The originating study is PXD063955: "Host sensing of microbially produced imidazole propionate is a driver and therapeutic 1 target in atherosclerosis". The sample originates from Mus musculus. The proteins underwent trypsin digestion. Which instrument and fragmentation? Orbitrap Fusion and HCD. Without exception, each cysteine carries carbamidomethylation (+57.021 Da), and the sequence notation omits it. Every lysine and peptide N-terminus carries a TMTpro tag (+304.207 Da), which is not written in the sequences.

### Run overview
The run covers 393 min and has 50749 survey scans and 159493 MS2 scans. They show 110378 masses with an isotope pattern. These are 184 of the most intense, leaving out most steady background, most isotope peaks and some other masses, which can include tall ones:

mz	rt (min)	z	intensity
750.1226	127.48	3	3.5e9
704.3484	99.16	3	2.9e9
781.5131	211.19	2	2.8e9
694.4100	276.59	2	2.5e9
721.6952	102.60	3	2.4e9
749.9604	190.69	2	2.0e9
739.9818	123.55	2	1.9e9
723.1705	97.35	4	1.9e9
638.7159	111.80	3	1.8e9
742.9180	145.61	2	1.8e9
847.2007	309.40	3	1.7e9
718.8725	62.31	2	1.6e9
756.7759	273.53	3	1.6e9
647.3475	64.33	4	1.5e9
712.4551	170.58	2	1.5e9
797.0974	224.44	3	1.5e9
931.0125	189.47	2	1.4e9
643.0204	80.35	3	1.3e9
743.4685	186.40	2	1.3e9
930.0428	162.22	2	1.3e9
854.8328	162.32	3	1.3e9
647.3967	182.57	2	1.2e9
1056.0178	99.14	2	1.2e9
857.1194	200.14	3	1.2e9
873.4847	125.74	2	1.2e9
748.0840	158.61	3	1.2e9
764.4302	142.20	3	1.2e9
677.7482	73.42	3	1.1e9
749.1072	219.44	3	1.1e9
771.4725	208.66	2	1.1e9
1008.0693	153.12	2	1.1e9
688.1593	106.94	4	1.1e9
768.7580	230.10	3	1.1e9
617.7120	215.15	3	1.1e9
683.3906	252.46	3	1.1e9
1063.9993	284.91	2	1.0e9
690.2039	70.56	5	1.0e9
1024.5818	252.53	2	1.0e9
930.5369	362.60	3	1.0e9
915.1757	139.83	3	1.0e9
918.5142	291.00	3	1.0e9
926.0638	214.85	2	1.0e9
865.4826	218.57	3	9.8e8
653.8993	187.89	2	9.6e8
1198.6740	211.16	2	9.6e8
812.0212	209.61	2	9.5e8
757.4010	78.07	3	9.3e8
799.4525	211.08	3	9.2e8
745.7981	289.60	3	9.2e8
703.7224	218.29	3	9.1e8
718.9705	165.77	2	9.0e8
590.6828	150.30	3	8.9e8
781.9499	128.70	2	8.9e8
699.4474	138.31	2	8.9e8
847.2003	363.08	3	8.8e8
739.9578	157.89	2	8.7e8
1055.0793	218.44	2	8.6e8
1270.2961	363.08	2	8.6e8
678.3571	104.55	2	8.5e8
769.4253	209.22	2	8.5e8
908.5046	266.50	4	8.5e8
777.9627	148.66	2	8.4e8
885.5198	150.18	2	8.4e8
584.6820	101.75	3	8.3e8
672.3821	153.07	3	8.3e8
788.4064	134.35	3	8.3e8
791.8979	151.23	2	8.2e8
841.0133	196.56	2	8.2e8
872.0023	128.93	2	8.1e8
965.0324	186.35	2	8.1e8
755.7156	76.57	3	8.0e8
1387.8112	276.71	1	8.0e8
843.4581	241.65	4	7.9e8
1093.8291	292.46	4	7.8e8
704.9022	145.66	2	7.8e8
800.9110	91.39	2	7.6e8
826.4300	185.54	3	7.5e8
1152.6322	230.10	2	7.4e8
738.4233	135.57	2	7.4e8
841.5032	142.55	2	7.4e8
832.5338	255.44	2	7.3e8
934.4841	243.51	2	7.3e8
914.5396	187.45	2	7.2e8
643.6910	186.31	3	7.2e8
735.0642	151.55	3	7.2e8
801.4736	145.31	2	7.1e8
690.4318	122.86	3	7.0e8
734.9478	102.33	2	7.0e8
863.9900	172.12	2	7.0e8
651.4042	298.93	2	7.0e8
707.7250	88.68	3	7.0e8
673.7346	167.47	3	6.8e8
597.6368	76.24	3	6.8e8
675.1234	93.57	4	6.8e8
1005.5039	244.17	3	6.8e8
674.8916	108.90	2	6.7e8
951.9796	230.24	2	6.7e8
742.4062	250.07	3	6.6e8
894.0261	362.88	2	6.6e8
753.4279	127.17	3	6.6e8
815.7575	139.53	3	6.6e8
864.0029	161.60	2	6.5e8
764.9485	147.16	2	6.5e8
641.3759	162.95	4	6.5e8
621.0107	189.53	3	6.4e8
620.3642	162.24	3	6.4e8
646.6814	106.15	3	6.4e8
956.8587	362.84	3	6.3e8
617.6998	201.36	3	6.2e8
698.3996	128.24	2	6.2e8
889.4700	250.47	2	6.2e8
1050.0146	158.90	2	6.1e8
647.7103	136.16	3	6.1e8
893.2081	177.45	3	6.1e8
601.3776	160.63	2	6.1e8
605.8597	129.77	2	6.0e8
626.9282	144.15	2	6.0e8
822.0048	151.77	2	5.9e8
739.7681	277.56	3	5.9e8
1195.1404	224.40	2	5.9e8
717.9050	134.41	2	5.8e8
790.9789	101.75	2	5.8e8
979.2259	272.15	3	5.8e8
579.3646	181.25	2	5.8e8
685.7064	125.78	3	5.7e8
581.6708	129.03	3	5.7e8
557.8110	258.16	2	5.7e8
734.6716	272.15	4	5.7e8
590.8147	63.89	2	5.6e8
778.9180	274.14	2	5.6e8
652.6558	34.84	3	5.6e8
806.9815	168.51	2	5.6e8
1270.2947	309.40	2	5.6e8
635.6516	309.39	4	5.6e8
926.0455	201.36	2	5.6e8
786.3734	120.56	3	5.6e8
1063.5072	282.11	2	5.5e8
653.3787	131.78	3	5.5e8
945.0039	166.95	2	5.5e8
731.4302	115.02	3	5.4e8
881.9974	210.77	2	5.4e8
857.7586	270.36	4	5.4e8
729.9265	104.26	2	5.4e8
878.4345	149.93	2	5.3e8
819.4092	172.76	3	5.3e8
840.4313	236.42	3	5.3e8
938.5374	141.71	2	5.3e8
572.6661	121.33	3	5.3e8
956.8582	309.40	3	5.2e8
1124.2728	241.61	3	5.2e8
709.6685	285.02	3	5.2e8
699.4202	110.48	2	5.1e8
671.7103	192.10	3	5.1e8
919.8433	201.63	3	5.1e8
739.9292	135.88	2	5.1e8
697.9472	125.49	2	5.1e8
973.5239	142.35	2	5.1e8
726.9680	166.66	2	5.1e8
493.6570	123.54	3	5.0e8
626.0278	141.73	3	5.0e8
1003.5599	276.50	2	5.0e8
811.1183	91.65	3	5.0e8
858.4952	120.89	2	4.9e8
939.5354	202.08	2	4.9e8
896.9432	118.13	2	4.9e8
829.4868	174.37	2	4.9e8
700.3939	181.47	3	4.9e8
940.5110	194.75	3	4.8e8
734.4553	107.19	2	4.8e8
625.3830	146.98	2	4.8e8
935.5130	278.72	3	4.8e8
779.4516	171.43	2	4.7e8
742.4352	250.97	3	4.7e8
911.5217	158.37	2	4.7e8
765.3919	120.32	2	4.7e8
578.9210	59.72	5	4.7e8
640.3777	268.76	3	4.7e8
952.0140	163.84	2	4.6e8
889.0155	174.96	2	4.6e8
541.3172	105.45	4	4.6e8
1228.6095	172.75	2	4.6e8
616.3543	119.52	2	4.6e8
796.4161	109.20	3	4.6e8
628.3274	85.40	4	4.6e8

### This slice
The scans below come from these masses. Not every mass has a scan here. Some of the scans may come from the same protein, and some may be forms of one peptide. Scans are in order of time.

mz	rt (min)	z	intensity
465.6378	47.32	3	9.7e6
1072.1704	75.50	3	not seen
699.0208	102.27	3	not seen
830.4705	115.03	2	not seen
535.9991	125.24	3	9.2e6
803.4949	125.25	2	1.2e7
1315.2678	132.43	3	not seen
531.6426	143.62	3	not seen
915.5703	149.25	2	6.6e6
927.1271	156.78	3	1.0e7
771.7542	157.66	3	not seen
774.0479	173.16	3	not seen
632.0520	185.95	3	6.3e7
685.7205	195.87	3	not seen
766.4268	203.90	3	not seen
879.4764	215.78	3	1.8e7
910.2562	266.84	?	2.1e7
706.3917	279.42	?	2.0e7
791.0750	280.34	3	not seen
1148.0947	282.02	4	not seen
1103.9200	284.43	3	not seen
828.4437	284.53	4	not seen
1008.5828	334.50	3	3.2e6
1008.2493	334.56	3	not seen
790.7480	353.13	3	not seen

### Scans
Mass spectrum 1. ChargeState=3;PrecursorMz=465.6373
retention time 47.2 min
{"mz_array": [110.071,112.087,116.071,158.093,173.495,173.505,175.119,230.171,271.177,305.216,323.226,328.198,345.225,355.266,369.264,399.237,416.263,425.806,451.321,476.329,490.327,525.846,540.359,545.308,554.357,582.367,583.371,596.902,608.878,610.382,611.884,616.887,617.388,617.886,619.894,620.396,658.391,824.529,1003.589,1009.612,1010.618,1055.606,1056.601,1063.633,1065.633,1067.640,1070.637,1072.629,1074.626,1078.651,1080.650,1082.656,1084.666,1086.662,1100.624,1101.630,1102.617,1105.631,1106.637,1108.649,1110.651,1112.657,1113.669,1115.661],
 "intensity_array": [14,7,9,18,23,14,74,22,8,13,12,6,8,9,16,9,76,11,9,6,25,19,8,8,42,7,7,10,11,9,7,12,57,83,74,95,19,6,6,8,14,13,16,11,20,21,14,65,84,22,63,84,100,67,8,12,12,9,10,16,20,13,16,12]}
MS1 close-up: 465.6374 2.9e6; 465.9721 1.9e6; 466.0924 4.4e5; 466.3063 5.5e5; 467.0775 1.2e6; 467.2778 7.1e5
Ions assigned: immonium R-NH3 (112.087); y1-NH3 (158.093); y1 (175.119); y2-NH3 (271.177); cleaved tag (305.216); y3-NH3 (328.198); y3 (345.225); b1^2 (369.264); y4-NH3 (399.237); y4 (416.263); b2^2 (425.806); b3^2 (490.327); b4^2 (525.846); y5 (545.308); b5^2 (554.357); y6 (658.391)
Possible sequences:
1) KLEAGIR	99%
From: ATP-dependent RNA helicase A (Dhx9, O70133)

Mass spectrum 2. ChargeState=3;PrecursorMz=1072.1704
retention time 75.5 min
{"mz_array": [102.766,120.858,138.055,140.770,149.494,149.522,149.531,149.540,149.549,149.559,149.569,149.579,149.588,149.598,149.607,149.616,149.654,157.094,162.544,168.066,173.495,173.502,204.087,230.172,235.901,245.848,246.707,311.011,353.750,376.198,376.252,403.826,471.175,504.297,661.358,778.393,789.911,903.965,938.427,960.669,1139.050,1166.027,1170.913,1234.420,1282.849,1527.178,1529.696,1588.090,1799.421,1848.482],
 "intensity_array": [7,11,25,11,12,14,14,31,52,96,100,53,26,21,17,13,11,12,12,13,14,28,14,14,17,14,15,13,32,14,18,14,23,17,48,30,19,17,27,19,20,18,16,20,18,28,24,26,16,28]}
Ions assigned: y3^2 (353.750); b1 (376.252); y6^2 (504.297); y9^2 (661.358); b5 (778.393); y12^2 (789.911); y14^2 (903.965); b6 (938.427); y18^2 (1139.050)
Possible sequences:
1) AGSEECPEEDVEAADQGEEGDVKR	90%
From: Lysine-specific demethylase 4A (Kdm4a, Q8BW72)

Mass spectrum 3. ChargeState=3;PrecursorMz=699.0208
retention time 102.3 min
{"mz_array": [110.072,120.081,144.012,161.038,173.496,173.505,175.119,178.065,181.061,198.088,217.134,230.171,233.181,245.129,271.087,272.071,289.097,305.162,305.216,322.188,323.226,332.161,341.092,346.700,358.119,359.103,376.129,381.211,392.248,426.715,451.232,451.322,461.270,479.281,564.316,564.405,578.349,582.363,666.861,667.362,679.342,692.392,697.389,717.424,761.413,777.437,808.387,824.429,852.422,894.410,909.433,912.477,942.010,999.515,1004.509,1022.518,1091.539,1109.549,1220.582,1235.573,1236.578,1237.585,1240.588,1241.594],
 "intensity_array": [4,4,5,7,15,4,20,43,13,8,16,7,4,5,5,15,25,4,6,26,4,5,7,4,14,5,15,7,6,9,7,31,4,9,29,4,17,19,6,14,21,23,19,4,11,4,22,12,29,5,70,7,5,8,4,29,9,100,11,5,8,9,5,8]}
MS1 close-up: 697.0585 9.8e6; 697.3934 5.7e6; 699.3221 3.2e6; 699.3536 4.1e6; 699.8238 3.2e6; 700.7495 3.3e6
Ions assigned: immonium F (120.081); cleaved tag (305.216); b1 (392.248); y1 (451.322); b2-H2O (461.270); b2 (479.281); b3 (578.349); y2 (582.363); b4 (692.392); y3 (697.389); a5 (824.429); b5 (852.422); y5 (912.477); y6 (999.515)
Possible sequences:
1) SSVNCPFSSQDMK	99%
From: ATP-dependent RNA helicase A (Dhx9, O70133)

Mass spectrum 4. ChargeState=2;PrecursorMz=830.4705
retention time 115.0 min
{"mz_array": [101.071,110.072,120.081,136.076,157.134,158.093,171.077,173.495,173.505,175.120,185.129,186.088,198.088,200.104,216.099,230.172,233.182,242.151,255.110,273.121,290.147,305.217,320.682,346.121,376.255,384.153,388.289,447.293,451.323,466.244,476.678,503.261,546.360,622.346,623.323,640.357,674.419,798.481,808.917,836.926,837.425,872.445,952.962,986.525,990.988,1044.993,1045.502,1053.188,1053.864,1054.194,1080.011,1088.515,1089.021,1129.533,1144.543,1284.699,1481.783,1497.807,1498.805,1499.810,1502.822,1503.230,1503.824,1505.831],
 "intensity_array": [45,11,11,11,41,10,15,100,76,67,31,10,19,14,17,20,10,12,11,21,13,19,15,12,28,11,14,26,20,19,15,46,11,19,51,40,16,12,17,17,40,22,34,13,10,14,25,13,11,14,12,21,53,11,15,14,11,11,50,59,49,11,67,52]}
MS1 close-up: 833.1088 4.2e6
Ions assigned: immonium Q (101.071); y1-NH3 (158.093); y1 (175.120); cleaved tag (305.217); b1 (376.255); b2 (447.293); y4 (503.261); b3 (546.360); b4 (674.419); y8 (986.525); y11 (1284.699)
Possible sequences:
1) AAVQLLQEQEAR	90%
From: Rho guanine nucleotide exchange factor 40 (Arhgef40, Q3UPH7)

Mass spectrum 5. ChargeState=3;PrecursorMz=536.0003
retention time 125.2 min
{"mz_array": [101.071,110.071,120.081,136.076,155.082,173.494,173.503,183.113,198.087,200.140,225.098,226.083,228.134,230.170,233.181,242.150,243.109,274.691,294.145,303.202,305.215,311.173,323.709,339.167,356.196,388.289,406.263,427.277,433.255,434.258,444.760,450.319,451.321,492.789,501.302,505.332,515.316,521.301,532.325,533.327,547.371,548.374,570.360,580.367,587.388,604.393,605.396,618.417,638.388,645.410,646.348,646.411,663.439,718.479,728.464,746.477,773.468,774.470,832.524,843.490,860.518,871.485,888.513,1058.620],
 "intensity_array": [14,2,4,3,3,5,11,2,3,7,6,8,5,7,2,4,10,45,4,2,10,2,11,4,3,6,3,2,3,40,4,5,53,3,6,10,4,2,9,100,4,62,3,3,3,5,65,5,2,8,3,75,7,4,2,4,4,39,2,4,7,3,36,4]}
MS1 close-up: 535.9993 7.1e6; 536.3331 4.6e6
Ions assigned: immonium Q (101.071); int GP (155.082); int NL-CO (200.140); int NL (228.134); int LQ (242.150); int QN (243.109); y2^2 (274.691); y3^2 (303.202); cleaved tag (305.215); int LQN (356.196); a1 (406.263); b1 (434.258); y1 (451.321); a2 (505.332); b2-H2O (515.316); b2 (533.327); y2 (548.374); y3-H2O (587.388); y3 (605.396); a3 (618.417); b3 (646.411); y4 (718.479); a4 (746.477); b4 (774.470); y5 (832.524); a5 (860.518); b5-NH3 (871.485); b5 (888.513); b7 (1058.620)
Possible sequences:
1) EVLQNLGPK	99%
From: Dihydropyrimidinase-like 3 (Dpysl3, E9PWE8)

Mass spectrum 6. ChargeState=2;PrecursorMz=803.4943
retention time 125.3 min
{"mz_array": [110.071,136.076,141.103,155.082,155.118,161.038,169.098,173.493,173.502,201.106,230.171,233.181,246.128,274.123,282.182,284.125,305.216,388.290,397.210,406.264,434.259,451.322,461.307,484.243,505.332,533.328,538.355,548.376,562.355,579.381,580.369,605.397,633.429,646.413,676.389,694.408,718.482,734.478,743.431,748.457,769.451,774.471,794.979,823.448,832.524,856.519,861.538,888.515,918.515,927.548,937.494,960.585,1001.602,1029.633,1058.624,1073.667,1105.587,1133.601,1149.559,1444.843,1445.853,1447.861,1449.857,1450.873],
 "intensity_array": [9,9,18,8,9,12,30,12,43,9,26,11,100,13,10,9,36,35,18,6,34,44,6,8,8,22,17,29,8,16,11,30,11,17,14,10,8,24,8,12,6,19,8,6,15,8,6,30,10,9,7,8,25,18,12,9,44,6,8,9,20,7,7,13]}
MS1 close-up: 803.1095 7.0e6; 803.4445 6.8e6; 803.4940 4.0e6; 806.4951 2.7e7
The same neutral mass as scan 5, in a different charge state and at about the same time. The peaks in common include that scan's b4, b5, b7, y1, y2, y3, y4 and y5.
Ions assigned: cleaved tag (305.216); a1 (406.264); b1 (434.259); y1 (451.322); a2 (505.332); b2 (533.328); y2 (548.376); y3 (605.397); b3 (646.413); y4 (718.482); b4 (774.471); prec-NH3^2 (794.979); y5 (832.524); b5 (888.515); y6 (960.585); b6 (1001.602); b7 (1058.624); y7 (1073.667)
Possible sequences:
1) EVLQNLGPK	99%
From: Dihydropyrimidinase-like 3 (Dpysl3, E9PWE8)
Likely interfering peptide: ELEIESQPGEEQPVSK [z=3] - y2 (538.355); b3 (676.389); y4 (734.478); b5 (918.515); b7 (1133.601)

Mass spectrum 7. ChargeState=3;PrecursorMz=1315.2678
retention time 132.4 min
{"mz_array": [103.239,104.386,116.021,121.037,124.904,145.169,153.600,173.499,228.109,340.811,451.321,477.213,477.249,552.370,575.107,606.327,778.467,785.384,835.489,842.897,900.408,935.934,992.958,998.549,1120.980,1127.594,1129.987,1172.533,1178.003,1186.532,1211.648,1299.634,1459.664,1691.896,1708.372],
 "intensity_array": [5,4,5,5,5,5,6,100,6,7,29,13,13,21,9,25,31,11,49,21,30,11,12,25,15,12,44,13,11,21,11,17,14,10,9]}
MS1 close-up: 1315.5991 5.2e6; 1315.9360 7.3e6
Ions assigned: y1 (451.321); y2 (552.370); b5^2 (606.327); y4 (778.467); b9^2 (785.384); y5 (835.489); b10^2 (842.897); b11^2 (900.408); b12^2 (935.934); b13^2 (992.958); y6 (998.549); b15-H2O^2 (1120.980); y7 (1127.594); b15^2 (1129.987); b16^2 (1186.532); b5 (1211.648); y9 (1299.634); y10 (1459.664)
Possible sequences:
1) DKEDDGGEDDDANCNLICGDEYGPETK	99%
From: ATP-dependent RNA helicase A (Dhx9, O70133)

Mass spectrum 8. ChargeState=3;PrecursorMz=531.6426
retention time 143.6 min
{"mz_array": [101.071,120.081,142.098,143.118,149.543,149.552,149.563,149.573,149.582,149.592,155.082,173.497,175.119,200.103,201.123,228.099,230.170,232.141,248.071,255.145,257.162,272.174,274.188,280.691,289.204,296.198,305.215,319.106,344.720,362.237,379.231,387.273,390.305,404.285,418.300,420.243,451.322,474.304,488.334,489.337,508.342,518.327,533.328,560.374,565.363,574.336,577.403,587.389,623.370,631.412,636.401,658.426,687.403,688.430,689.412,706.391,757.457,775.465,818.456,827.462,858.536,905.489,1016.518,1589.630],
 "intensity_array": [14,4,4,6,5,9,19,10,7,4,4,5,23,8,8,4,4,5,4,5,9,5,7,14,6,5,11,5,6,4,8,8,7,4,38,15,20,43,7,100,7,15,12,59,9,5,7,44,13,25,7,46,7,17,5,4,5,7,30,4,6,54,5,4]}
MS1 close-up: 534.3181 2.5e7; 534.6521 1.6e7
Ions assigned: immonium Q (101.071); y1 (175.119); int AQ (200.103); int LS (201.123); int SC (248.071); y2-NH3 (257.162); y2 (274.188); cleaved tag (305.215); int SCA (319.106); y3 (387.273); a1 (390.305); b1 (418.300); y4 (474.304); b2 (489.337); b3 (560.374); y5 (587.389); y6 (658.426); b4 (688.430); b5-H2O (757.457); b5 (775.465); y7 (818.456); y8 (905.489); y9-NH3 (1016.518)
Possible sequences:
1) LAAQSCALSLVR	99%
From: ATP-dependent RNA helicase A (Dhx9, O70133)

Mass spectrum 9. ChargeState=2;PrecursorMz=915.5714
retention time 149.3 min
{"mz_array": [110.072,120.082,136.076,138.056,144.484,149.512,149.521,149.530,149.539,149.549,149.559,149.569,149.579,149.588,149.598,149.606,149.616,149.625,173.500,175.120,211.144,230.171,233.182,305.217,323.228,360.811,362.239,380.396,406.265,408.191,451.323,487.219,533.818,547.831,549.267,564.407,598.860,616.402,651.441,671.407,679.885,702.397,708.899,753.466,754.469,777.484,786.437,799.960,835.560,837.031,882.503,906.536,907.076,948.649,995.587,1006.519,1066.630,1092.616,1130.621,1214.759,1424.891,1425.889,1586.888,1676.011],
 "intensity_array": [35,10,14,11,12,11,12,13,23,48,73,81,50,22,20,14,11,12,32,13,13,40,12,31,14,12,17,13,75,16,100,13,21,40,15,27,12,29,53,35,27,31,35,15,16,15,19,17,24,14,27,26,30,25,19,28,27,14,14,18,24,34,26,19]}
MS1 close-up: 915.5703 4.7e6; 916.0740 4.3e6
Ions assigned: immonium H (110.072); cleaved tag (305.217); b1 (406.265); y1 (451.323); b7^2 (533.818); y2 (564.407); b3 (616.402); y3 (651.441); b4 (753.466); y5 (835.560); b5 (882.503); y6 (948.649); b6 (995.587); b7 (1066.630); y8 (1214.759); y10 (1424.891); y10 iso1 (1425.889)
Possible sequences:
1) TPLHEIALSIK	99%
From: ATP-dependent RNA helicase A (Dhx9, O70133)

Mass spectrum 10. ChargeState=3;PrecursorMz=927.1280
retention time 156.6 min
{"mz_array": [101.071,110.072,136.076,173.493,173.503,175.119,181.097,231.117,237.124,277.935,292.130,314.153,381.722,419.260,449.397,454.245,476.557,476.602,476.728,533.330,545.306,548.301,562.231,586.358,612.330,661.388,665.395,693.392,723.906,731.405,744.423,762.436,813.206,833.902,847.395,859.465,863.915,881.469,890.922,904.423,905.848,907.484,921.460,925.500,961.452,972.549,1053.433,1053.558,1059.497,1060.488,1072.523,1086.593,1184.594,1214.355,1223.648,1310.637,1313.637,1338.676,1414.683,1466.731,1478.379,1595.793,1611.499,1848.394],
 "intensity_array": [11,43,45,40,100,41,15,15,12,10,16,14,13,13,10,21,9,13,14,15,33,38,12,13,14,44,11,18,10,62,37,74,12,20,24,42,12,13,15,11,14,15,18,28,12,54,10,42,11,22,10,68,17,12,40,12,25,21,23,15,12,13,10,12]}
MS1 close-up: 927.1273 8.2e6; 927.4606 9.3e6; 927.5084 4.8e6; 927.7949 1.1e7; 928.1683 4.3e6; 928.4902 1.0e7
Ions assigned: immonium Q (101.071); immonium H (110.072); immonium Y (136.076); y1 (175.119); int YQ (292.130); b1 (419.260); y4 (545.306); b2 (548.301); y10^2 (612.330); b3 (661.388); y6 (731.405); b4-H2O (744.423); b4 (762.436); b11^2 (847.395); y7 (859.465); y14^2 (863.915); b12^2 (904.423); b5-H2O (907.484); prec-NH3^3 (921.460); b5 (925.500); y8 (972.549); b6 (1053.558); b15-H2O^2 (1059.497); y9 (1086.593); b7 (1184.594); y10 (1223.648); b8 (1313.637); y11 (1338.676); y12 (1466.731); y13 (1595.793)
Possible sequences:
1) NELTYQMEQDHNLQSVLQER	99%
From: ATP-dependent RNA helicase A (Dhx9, O70133)

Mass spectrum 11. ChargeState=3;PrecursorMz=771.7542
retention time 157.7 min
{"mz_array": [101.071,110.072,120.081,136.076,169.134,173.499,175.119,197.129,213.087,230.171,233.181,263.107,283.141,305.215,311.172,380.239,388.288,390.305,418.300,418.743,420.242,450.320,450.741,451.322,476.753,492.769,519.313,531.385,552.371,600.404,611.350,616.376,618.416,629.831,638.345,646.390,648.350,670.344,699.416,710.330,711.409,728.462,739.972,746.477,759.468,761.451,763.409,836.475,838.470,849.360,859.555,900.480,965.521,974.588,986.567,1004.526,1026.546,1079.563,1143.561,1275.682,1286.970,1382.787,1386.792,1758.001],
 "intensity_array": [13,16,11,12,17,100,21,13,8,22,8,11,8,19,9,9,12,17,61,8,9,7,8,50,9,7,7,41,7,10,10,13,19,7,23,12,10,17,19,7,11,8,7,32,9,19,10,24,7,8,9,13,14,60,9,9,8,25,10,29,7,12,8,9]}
Ions assigned: immonium Q (101.071); immonium H (110.072); y1 (175.119); cleaved tag (305.215); int PVN (311.172); a1 (390.305); b1 (418.300); y7-CH4SO^2 (418.743); y7^2 (450.741); b2 (531.385); b3-H2O (600.404); y5 (616.376); b3 (618.416); y11-CH4SO^2 (638.345); y11^2 (670.344); y6-CH4SO (699.416); b4-H2O (728.462); b4 (746.477); y6 (763.409); y7-CH4SO (836.475); b5 (859.555); y7 (900.480); y8-CH4SO (965.521); b6 (974.588); b15-H2O^2 (1004.526); y9-CH4SO (1079.563); y9 (1143.561); y11-CH4SO (1275.682)
Possible sequences:
1) IISQLDPVNEHM[+15.9949]LNTIR	99%
From: ATP-dependent RNA helicase A (Dhx9, O70133)

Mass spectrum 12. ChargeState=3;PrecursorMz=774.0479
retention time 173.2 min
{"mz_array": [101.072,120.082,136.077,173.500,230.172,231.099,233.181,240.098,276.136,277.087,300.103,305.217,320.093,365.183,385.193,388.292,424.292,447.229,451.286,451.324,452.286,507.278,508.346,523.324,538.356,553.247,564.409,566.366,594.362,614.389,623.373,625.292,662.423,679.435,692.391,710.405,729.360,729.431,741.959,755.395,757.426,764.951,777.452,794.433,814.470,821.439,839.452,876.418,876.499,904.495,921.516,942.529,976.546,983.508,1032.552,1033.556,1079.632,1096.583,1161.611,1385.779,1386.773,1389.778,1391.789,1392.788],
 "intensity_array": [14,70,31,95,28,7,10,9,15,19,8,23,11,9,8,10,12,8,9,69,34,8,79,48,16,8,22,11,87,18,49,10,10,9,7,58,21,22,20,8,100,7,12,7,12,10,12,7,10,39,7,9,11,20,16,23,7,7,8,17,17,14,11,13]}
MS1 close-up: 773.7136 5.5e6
Ions assigned: immonium F (120.082); immonium Y (136.077); cleaved tag (305.217); y1 (451.324); y2 (538.356); b4 (729.360); y4 (814.470); y6 (942.529)
Possible sequences:
1) YGGM[+15.9949]FCNVEGAFESK	90%
From: Dihydropyrimidinase-like 3 (Dpysl3, E9PWE8)

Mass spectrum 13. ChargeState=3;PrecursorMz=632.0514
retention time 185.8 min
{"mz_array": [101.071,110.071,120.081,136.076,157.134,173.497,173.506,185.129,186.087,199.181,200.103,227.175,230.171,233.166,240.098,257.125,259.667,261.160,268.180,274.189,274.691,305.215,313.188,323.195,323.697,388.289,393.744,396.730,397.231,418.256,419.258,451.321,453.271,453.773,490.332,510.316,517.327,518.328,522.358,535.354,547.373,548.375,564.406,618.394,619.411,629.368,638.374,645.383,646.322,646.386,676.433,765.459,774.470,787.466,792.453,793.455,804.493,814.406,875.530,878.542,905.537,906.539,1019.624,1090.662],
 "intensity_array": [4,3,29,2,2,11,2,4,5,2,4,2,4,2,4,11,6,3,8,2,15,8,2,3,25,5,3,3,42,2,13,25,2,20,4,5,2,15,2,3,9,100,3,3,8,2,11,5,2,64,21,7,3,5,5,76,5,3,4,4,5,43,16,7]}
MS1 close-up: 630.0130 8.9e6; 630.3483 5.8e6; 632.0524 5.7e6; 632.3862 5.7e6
Ions assigned: y5^2 (418.256); y1 (451.321); y7^2 (510.316); y3-H2O (619.411); y7 (1019.624); y8 (1090.662)
Possible sequences:
1) LESGLAALTPSVK	40%
2) none of these	60%
From: Rho guanine nucleotide exchange factor 40 (Arhgef40, Q3UPH7), if the peptide is right

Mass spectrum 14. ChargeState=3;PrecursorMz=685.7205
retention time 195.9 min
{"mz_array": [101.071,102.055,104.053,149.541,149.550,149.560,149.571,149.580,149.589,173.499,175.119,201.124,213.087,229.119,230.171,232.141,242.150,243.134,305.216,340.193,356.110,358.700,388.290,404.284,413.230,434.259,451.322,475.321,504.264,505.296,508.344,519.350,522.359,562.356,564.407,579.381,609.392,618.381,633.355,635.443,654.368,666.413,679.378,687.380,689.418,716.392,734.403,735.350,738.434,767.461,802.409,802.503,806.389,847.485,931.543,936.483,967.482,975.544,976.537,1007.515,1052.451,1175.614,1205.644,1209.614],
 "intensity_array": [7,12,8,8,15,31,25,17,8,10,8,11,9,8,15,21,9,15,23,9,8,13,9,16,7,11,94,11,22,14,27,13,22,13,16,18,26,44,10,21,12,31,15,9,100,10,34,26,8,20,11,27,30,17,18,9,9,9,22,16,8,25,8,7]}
Ions assigned: immonium Q (101.071); immonium E (102.055); cleaved tag (305.216); b1 (434.259); y1 (451.322); b2 (505.296); y2-NH3 (562.356); y2 (579.381); b3 (618.381); y3 (666.413); b4 (689.418); y4 (767.461); b5 (802.503); b6 (931.543); b8 (1175.614)
Possible sequences:
1) EALALEEDLTSQK	99%
From: Rho guanine nucleotide exchange factor 40 (Arhgef40, Q3UPH7)

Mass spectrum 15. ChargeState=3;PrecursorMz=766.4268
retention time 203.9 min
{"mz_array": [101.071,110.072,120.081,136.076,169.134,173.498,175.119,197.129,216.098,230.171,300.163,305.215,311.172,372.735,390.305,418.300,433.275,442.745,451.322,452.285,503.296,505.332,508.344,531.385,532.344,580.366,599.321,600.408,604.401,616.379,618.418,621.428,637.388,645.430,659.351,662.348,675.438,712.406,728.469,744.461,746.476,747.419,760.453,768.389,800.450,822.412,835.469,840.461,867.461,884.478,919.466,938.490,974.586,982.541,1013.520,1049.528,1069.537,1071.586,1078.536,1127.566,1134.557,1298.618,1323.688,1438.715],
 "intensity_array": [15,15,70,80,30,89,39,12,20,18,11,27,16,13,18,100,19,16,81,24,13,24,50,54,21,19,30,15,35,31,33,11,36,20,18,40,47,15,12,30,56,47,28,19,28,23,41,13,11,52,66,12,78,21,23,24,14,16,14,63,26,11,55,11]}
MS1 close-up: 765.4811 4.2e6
Against scan 11, the neutral mass is about 15.98 Da lighter. Recurring here: scan 11's b1, b2, b3, b4, b6, y1 and y5. Shifted by that mass, divided by the ion's charge: that scan's y6 to 747.419, y7 to 884.478, y7^2 to 442.745, y9 to 1127.566, y11^2 to 662.348.
Ions assigned: immonium Q (101.071); immonium H (110.072); y1 (175.119); cleaved tag (305.215); int PVN (311.172); a1 (390.305); b1 (418.300); y7^2 (442.745); y4 (503.296); b2 (531.385); b3-H2O (600.408); y5 (616.379); b3 (618.418); y11^2 (662.348); b4-H2O (728.469); b4 (746.476); y6 (747.419); y7-NH3 (867.461); y7 (884.478); b6 (974.586); y8 (1013.520); y9 (1127.566); y11 (1323.688); y12 (1438.715)
Possible sequences:
1) IISQLDPVNEHMLNTIR	99%
From: ATP-dependent RNA helicase A (Dhx9, O70133)

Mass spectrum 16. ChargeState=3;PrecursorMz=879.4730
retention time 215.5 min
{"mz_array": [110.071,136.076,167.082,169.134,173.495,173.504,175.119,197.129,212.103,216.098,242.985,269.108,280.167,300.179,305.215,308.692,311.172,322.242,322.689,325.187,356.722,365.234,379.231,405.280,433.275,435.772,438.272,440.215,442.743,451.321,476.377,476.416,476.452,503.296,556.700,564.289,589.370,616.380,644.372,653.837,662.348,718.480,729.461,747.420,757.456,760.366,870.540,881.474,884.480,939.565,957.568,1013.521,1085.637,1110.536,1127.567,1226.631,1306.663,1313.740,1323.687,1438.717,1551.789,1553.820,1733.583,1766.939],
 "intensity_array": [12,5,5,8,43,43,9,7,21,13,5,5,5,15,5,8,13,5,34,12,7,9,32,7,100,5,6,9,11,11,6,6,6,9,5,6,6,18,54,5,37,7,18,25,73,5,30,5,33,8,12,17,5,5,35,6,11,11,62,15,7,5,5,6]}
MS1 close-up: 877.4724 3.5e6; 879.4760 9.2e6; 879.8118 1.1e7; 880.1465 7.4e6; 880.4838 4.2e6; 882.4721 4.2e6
Relative to scan 15, the neutral mass is about 339.14 Da heavier. Shared peaks include that scan's y6, y7, y7^2, y8, y9, y11, y11^2 and y12. Shifted by that mass: scan 15's b1 to 757.456 (b4 here), b2 to 870.540 (b5 here), b3 to 957.568 (b6 here), b4 to 1085.637 (b7 here), b6 to 1313.740 (b9 here).
Ions assigned: immonium H (110.071); int PV-CO (169.134); y1 (175.119); int PV (197.129); int PN (212.103); int SQ (216.098); int HM (269.108); y5-NH3^2 (300.179); cleaved tag (305.215); y5^2 (308.692); int PVN (311.172); int PNI (325.187); a1 (405.280); b1 (433.275); int PNII (438.272); int PVNE (440.215); y7^2 (442.743); y4 (503.296); y9^2 (564.289); y5 (616.380); b3 (644.372); y11-NH3^2 (653.837); y11^2 (662.348); a4 (729.461); y6 (747.420); b4 (757.456); b5 (870.540); y7 (884.480); b6-H2O (939.565); b6 (957.568); y8 (1013.521); b7 (1085.637); y9-NH3 (1110.536); y9 (1127.567); y10 (1226.631); y11-NH3 (1306.663); b9 (1313.740); y11 (1323.687); y12 (1438.717); y13 (1551.789)
Possible sequences:
1) QPNIISQLDPVNEHMLNTIR	99%
From: ATP-dependent RNA helicase A (Dhx9, O70133)

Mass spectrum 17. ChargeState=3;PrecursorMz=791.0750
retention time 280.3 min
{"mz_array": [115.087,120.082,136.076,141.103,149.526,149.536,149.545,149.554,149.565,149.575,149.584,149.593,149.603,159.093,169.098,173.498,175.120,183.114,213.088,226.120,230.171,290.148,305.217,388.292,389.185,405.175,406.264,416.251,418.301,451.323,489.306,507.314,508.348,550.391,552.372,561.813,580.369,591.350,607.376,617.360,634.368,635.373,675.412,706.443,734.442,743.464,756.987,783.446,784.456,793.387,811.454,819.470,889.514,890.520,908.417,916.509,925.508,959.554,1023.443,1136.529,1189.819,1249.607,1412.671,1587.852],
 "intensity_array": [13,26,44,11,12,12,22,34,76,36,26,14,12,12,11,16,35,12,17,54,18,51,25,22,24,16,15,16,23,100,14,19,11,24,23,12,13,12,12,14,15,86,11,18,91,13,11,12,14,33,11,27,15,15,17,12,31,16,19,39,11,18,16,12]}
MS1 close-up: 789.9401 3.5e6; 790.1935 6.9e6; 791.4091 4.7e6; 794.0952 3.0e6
Ions assigned: immonium F (120.082); immonium Y (136.076); y1 (175.120); y2 (290.148); cleaved tag (305.217); int PQY (389.185); y3 (405.175); b1 (406.264); b2-H2O (489.306); b2 (507.314); a3 (607.376); b3-H2O (617.360); b3 (635.373); a4 (706.443); b4 (734.442); y6 (793.387); y7 (908.417); b6 (959.554); y8 (1023.443); y9 (1136.529); y10 (1249.607); y11 (1412.671)
Possible sequences:
1) TTQVPQYILDDFIQN[+0.9840]DR	99%
From: ATP-dependent RNA helicase A (Dhx9, O70133)

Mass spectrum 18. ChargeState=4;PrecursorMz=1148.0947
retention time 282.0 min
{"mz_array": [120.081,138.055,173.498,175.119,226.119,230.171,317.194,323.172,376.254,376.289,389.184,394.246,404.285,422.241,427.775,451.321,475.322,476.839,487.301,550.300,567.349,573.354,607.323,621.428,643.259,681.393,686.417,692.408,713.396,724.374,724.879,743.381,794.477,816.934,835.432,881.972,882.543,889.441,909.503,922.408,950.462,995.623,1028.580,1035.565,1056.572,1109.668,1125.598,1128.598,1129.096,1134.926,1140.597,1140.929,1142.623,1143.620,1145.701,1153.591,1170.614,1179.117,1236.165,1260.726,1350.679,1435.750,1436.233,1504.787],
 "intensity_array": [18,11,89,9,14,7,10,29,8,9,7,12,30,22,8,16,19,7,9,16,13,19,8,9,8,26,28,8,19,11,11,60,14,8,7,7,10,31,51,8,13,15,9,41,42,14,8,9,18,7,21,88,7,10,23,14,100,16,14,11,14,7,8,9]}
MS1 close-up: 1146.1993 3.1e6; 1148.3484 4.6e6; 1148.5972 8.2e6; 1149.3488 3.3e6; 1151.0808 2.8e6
Ions assigned: immonium F (120.081); y1 (175.119); int PQ (226.119); y3 (317.194); int PPQ (323.172); a1 (376.289); b1 (404.285); int PPQV (422.241); y5 (487.301); int PPQVQ (550.300); b2 (567.349); y8^2 (573.354); int PPQVQG (607.323); b3 (681.393); y7 (713.396); b4 (794.477); y12^2 (816.934); b5 (909.503); a6 (1028.580); y16^2 (1035.565); b6 (1056.572); y18^2 (1128.598); y18^2 iso1 (1129.096); y29^3 (1140.597); a7 (1142.623); a7 iso1 (1143.620); y8 (1145.701); b7-NH3 (1153.591); b7 (1170.614); y19^2 (1179.117); y9 (1260.726); y24^2 (1435.750); y11 (1504.787)
Possible sequences:
1) VYNLDFNPPQVQGIDDITGEPLVQQEDDKPEAVAAR	99%
From: Adenylate kinase 4, mitochondrial (Ak4, Q9WUR9)

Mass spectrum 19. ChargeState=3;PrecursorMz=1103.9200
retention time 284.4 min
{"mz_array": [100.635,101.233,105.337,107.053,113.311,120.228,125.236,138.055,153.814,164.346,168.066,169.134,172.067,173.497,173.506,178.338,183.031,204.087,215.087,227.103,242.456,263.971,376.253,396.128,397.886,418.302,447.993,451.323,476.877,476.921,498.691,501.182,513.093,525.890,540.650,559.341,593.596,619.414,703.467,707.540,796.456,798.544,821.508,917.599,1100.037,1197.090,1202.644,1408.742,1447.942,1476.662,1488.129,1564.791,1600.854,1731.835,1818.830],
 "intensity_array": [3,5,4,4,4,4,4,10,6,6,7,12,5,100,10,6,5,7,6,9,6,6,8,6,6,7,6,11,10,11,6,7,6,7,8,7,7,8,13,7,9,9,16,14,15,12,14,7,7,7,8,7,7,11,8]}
Ions assigned: b1 (376.253); b4 (703.467); b5-H2O (798.544); b6 (917.599); y20^2 (1100.037); y22^2 (1197.090); y11 (1202.644); y16 (1731.835)
Possible sequences:
1) ALLTITPPPPCLPEESSPSQETLSTALR	60%
2) none of these	40%
From: Rho guanine nucleotide exchange factor 40 (Arhgef40, Q3UPH7), if the peptide is right

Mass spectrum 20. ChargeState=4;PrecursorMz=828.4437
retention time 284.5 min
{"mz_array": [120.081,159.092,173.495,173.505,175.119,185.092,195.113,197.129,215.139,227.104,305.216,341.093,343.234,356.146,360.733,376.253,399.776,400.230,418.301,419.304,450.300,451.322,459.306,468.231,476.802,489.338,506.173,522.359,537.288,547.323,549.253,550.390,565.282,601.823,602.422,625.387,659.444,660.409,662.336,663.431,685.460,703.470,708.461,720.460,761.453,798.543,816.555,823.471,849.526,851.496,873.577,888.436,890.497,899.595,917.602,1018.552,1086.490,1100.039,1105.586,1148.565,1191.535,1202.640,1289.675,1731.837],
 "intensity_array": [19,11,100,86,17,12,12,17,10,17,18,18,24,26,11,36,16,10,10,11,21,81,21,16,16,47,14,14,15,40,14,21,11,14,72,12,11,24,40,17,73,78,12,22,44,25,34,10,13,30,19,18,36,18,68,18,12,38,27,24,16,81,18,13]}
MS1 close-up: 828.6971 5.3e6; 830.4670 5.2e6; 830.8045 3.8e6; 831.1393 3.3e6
Ions assigned: y1 (175.119); int SP (185.092); int PP (195.113); int LT-H2O (197.129); int LT (215.139); int PE (227.104); cleaved tag (305.216); int PEE (356.146); b1 (376.253); int PPCL (468.231); b2 (489.338); y5 (547.323); int PPPPC (549.253); int PPPCL (565.282); y11^2 (601.823); b3 (602.422); y6 (660.409); int PPPPCL (662.336); b4-H2O (685.460); b4 (703.470); y7 (761.453); b5-H2O (798.543); b5 (816.555); y8 (890.497); b6-H2O (899.595); b6 (917.602); y9 (1018.552); y20^2 (1100.039); y10 (1105.586); y21^2 (1148.565); y11 (1202.640); y12 (1289.675); y16 (1731.837)
Possible sequences:
1) ALLTITPPPPCLPEESSPSQETLSTALR isolated at M+1	99%
From: Rho guanine nucleotide exchange factor 40 (Arhgef40, Q3UPH7)

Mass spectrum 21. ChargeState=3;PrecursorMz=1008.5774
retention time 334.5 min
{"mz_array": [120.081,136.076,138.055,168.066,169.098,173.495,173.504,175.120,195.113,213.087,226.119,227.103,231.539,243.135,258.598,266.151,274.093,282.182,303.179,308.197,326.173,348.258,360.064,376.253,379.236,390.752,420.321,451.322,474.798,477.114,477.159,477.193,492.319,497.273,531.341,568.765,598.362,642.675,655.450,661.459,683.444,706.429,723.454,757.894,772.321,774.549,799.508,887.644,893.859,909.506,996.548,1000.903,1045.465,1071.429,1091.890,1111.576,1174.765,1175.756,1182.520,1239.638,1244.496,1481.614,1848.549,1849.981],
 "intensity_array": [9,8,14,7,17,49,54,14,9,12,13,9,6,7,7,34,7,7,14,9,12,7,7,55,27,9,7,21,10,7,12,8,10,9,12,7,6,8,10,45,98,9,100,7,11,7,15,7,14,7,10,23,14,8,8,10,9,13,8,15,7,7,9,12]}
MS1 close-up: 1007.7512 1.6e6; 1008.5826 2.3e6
Ions assigned: y1 (175.120); int PPA (266.151); int PAL (282.182); y2 (303.179); int PPL (308.197); a1 (348.258); b1 (376.253); int LPPA (379.236); int PPALL (492.319); a4 (655.450); b4 (683.444); y6-NH3 (706.429); y6 (723.454); y9 (996.548); y10 (1111.576); b9 (1174.765); y11 (1239.638); y17 (1849.981)
Possible sequences:
1) APPLPPALLPALSQ[+0.9840]LQDSGEPPLIQR	45%
2) APPLPPALLPALSQLQDSGEPPLIQR isolated at M+1	40%
Either deamidation, or the instrument picked a heavier isotope.
From: Rho guanine nucleotide exchange factor 40 (Arhgef40, Q3UPH7)

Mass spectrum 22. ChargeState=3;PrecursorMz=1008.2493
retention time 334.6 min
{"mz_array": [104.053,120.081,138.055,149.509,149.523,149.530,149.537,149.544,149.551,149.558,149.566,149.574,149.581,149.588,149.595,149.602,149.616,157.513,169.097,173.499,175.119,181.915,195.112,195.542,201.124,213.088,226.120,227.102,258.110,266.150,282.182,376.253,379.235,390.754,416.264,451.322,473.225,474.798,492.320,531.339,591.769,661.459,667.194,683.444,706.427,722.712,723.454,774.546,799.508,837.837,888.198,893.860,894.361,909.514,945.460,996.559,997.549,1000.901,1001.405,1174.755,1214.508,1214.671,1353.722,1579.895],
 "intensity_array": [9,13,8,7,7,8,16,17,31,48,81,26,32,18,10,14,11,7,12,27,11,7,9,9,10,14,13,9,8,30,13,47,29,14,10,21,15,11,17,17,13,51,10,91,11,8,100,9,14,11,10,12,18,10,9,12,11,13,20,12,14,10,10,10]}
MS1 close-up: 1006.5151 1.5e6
Ions assigned: y1 (175.119); int PPA (266.150); int PAL (282.182); b1 (376.253); int LPPA (379.235); y3 (416.264); int PPALL (492.320); b4 (683.444); y6-NH3 (706.427); y6 (723.454); y8 (909.514); y9 (996.559); b9 (1174.755)
Possible sequences:
1) APPLPPALLPALSQLQDSGEPPLIQR	90%
From: Rho guanine nucleotide exchange factor 40 (Arhgef40, Q3UPH7)

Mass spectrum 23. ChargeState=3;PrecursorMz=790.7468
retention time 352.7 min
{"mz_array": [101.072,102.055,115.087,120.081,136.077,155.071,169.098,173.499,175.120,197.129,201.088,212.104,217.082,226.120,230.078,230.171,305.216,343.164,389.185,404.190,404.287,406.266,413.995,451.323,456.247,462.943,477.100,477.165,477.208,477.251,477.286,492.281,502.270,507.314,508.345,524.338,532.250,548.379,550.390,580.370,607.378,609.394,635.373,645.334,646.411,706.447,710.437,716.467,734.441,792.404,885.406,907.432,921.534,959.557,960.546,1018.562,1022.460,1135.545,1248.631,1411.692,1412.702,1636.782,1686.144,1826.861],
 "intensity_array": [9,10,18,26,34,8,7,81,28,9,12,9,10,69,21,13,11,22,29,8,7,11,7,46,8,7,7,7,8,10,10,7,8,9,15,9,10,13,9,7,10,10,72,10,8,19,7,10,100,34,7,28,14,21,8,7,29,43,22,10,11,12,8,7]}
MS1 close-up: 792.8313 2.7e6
Against scan 17, this peptide measures about 0.98 Da lighter. Shared peaks include scan 17's b1, b2, b3, b4, b6 and y1. Moved by the same mass: scan 17's y3 to 404.190, y6 to 792.404, y7 to 907.432, y8 to 1022.460, y9 to 1135.545.
Ions assigned: immonium Q (101.072); immonium F (120.081); immonium Y (136.077); y1 (175.120); int VP (197.129); int PQ (226.120); int ND (230.078); cleaved tag (305.216); int PQY (389.185); y3 (404.190); b1 (406.266); int PQYI (502.270); b2 (507.314); y4 (532.250); a3 (607.378); b3 (635.373); y5 (645.334); a4 (706.447); b4 (734.441); y6 (792.404); y7 (907.432); b6 (959.557); y8 (1022.460); y9 (1135.545); y10 (1248.631); y11 (1411.692); y11 iso1 (1412.702)
Possible sequences:
1) TTQVPQYILDDFIQNDR	99%
From: ATP-dependent RNA helicase A (Dhx9, O70133)

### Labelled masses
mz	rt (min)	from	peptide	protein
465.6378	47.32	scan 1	KLEAGIR	Dhx9
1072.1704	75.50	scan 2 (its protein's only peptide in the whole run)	AGSEECPEEDVEAADQGEEGDVKR	Kdm4a (rests on one peptide)
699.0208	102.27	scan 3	SSVNCPFSSQDMK	Dhx9
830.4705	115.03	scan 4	AAVQLLQEQEAR	Arhgef40
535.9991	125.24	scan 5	EVLQNLGPK	Dpysl3
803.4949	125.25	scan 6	EVLQNLGPK	Dpysl3
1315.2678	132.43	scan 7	DKEDDGGEDDDANCNLICGDEYGPETK	Dhx9
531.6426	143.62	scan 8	LAAQSCALSLVR	Dhx9
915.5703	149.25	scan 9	TPLHEIALSIK	Dhx9
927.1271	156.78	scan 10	NELTYQMEQDHNLQSVLQER	Dhx9
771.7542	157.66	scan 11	IISQLDPVNEHM[+15.9949]LNTIR	Dhx9
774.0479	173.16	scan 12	YGGM[+15.9949]FCNVEGAFESK	Dpysl3
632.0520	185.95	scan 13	LESGLAALTPSVK (only a guess)	Arhgef40, if the peptide is right
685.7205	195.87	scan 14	EALALEEDLTSQK	Arhgef40
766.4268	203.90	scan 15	IISQLDPVNEHMLNTIR	Dhx9
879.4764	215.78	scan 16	QPNIISQLDPVNEHMLNTIR	Dhx9
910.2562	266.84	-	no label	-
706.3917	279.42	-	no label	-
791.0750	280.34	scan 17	TTQVPQYILDDFIQN[+0.9840]DR	Dhx9
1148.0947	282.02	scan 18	VYNLDFNPPQVQGIDDITGEPLVQQEDDKPEAVAAR	Ak4
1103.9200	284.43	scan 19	ALLTITPPPPCLPEESSPSQETLSTALR (uncertain)	Arhgef40, if the peptide is right
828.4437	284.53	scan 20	ALLTITPPPPCLPEESSPSQETLSTALR isolated at M+1	Arhgef40
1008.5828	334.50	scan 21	APPLPPALLPALSQ[+0.9840]LQDSGEPPLIQR (uncertain)	Arhgef40
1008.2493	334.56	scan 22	APPLPPALLPALSQLQDSGEPPLIQR	Arhgef40
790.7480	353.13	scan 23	TTQVPQYILDDFIQNDR	Dhx9

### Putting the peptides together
- Scans 1, 3, 7, 8, 9, 10, 11, 15, 16, 17 and 23: 9 peptides of ATP-dependent RNA helicase A (Dhx9, O70133). These scans cover residues 239-250, 368-387, 420-436, 499-505, 597-623, 798-808, 1027-1039 and 1118-1137 of its 1380 residues.
- Scans 4, 14, 20, 21 and 22: 4 peptides of Rho guanine nucleotide exchange factor 40 (Arhgef40, Q3UPH7). These scans cover residues 544-571, 595-620, 838-850 and 1236-1247 of its 1517 residues. Scans 13 and 19 may belong here too.
- Scans 5, 6 and 12: 2 peptides of Dihydropyrimidinase-like 3 (Dpysl3, E9PWE8). These scans cover residues 34-48 and 116-124 of its 683 residues.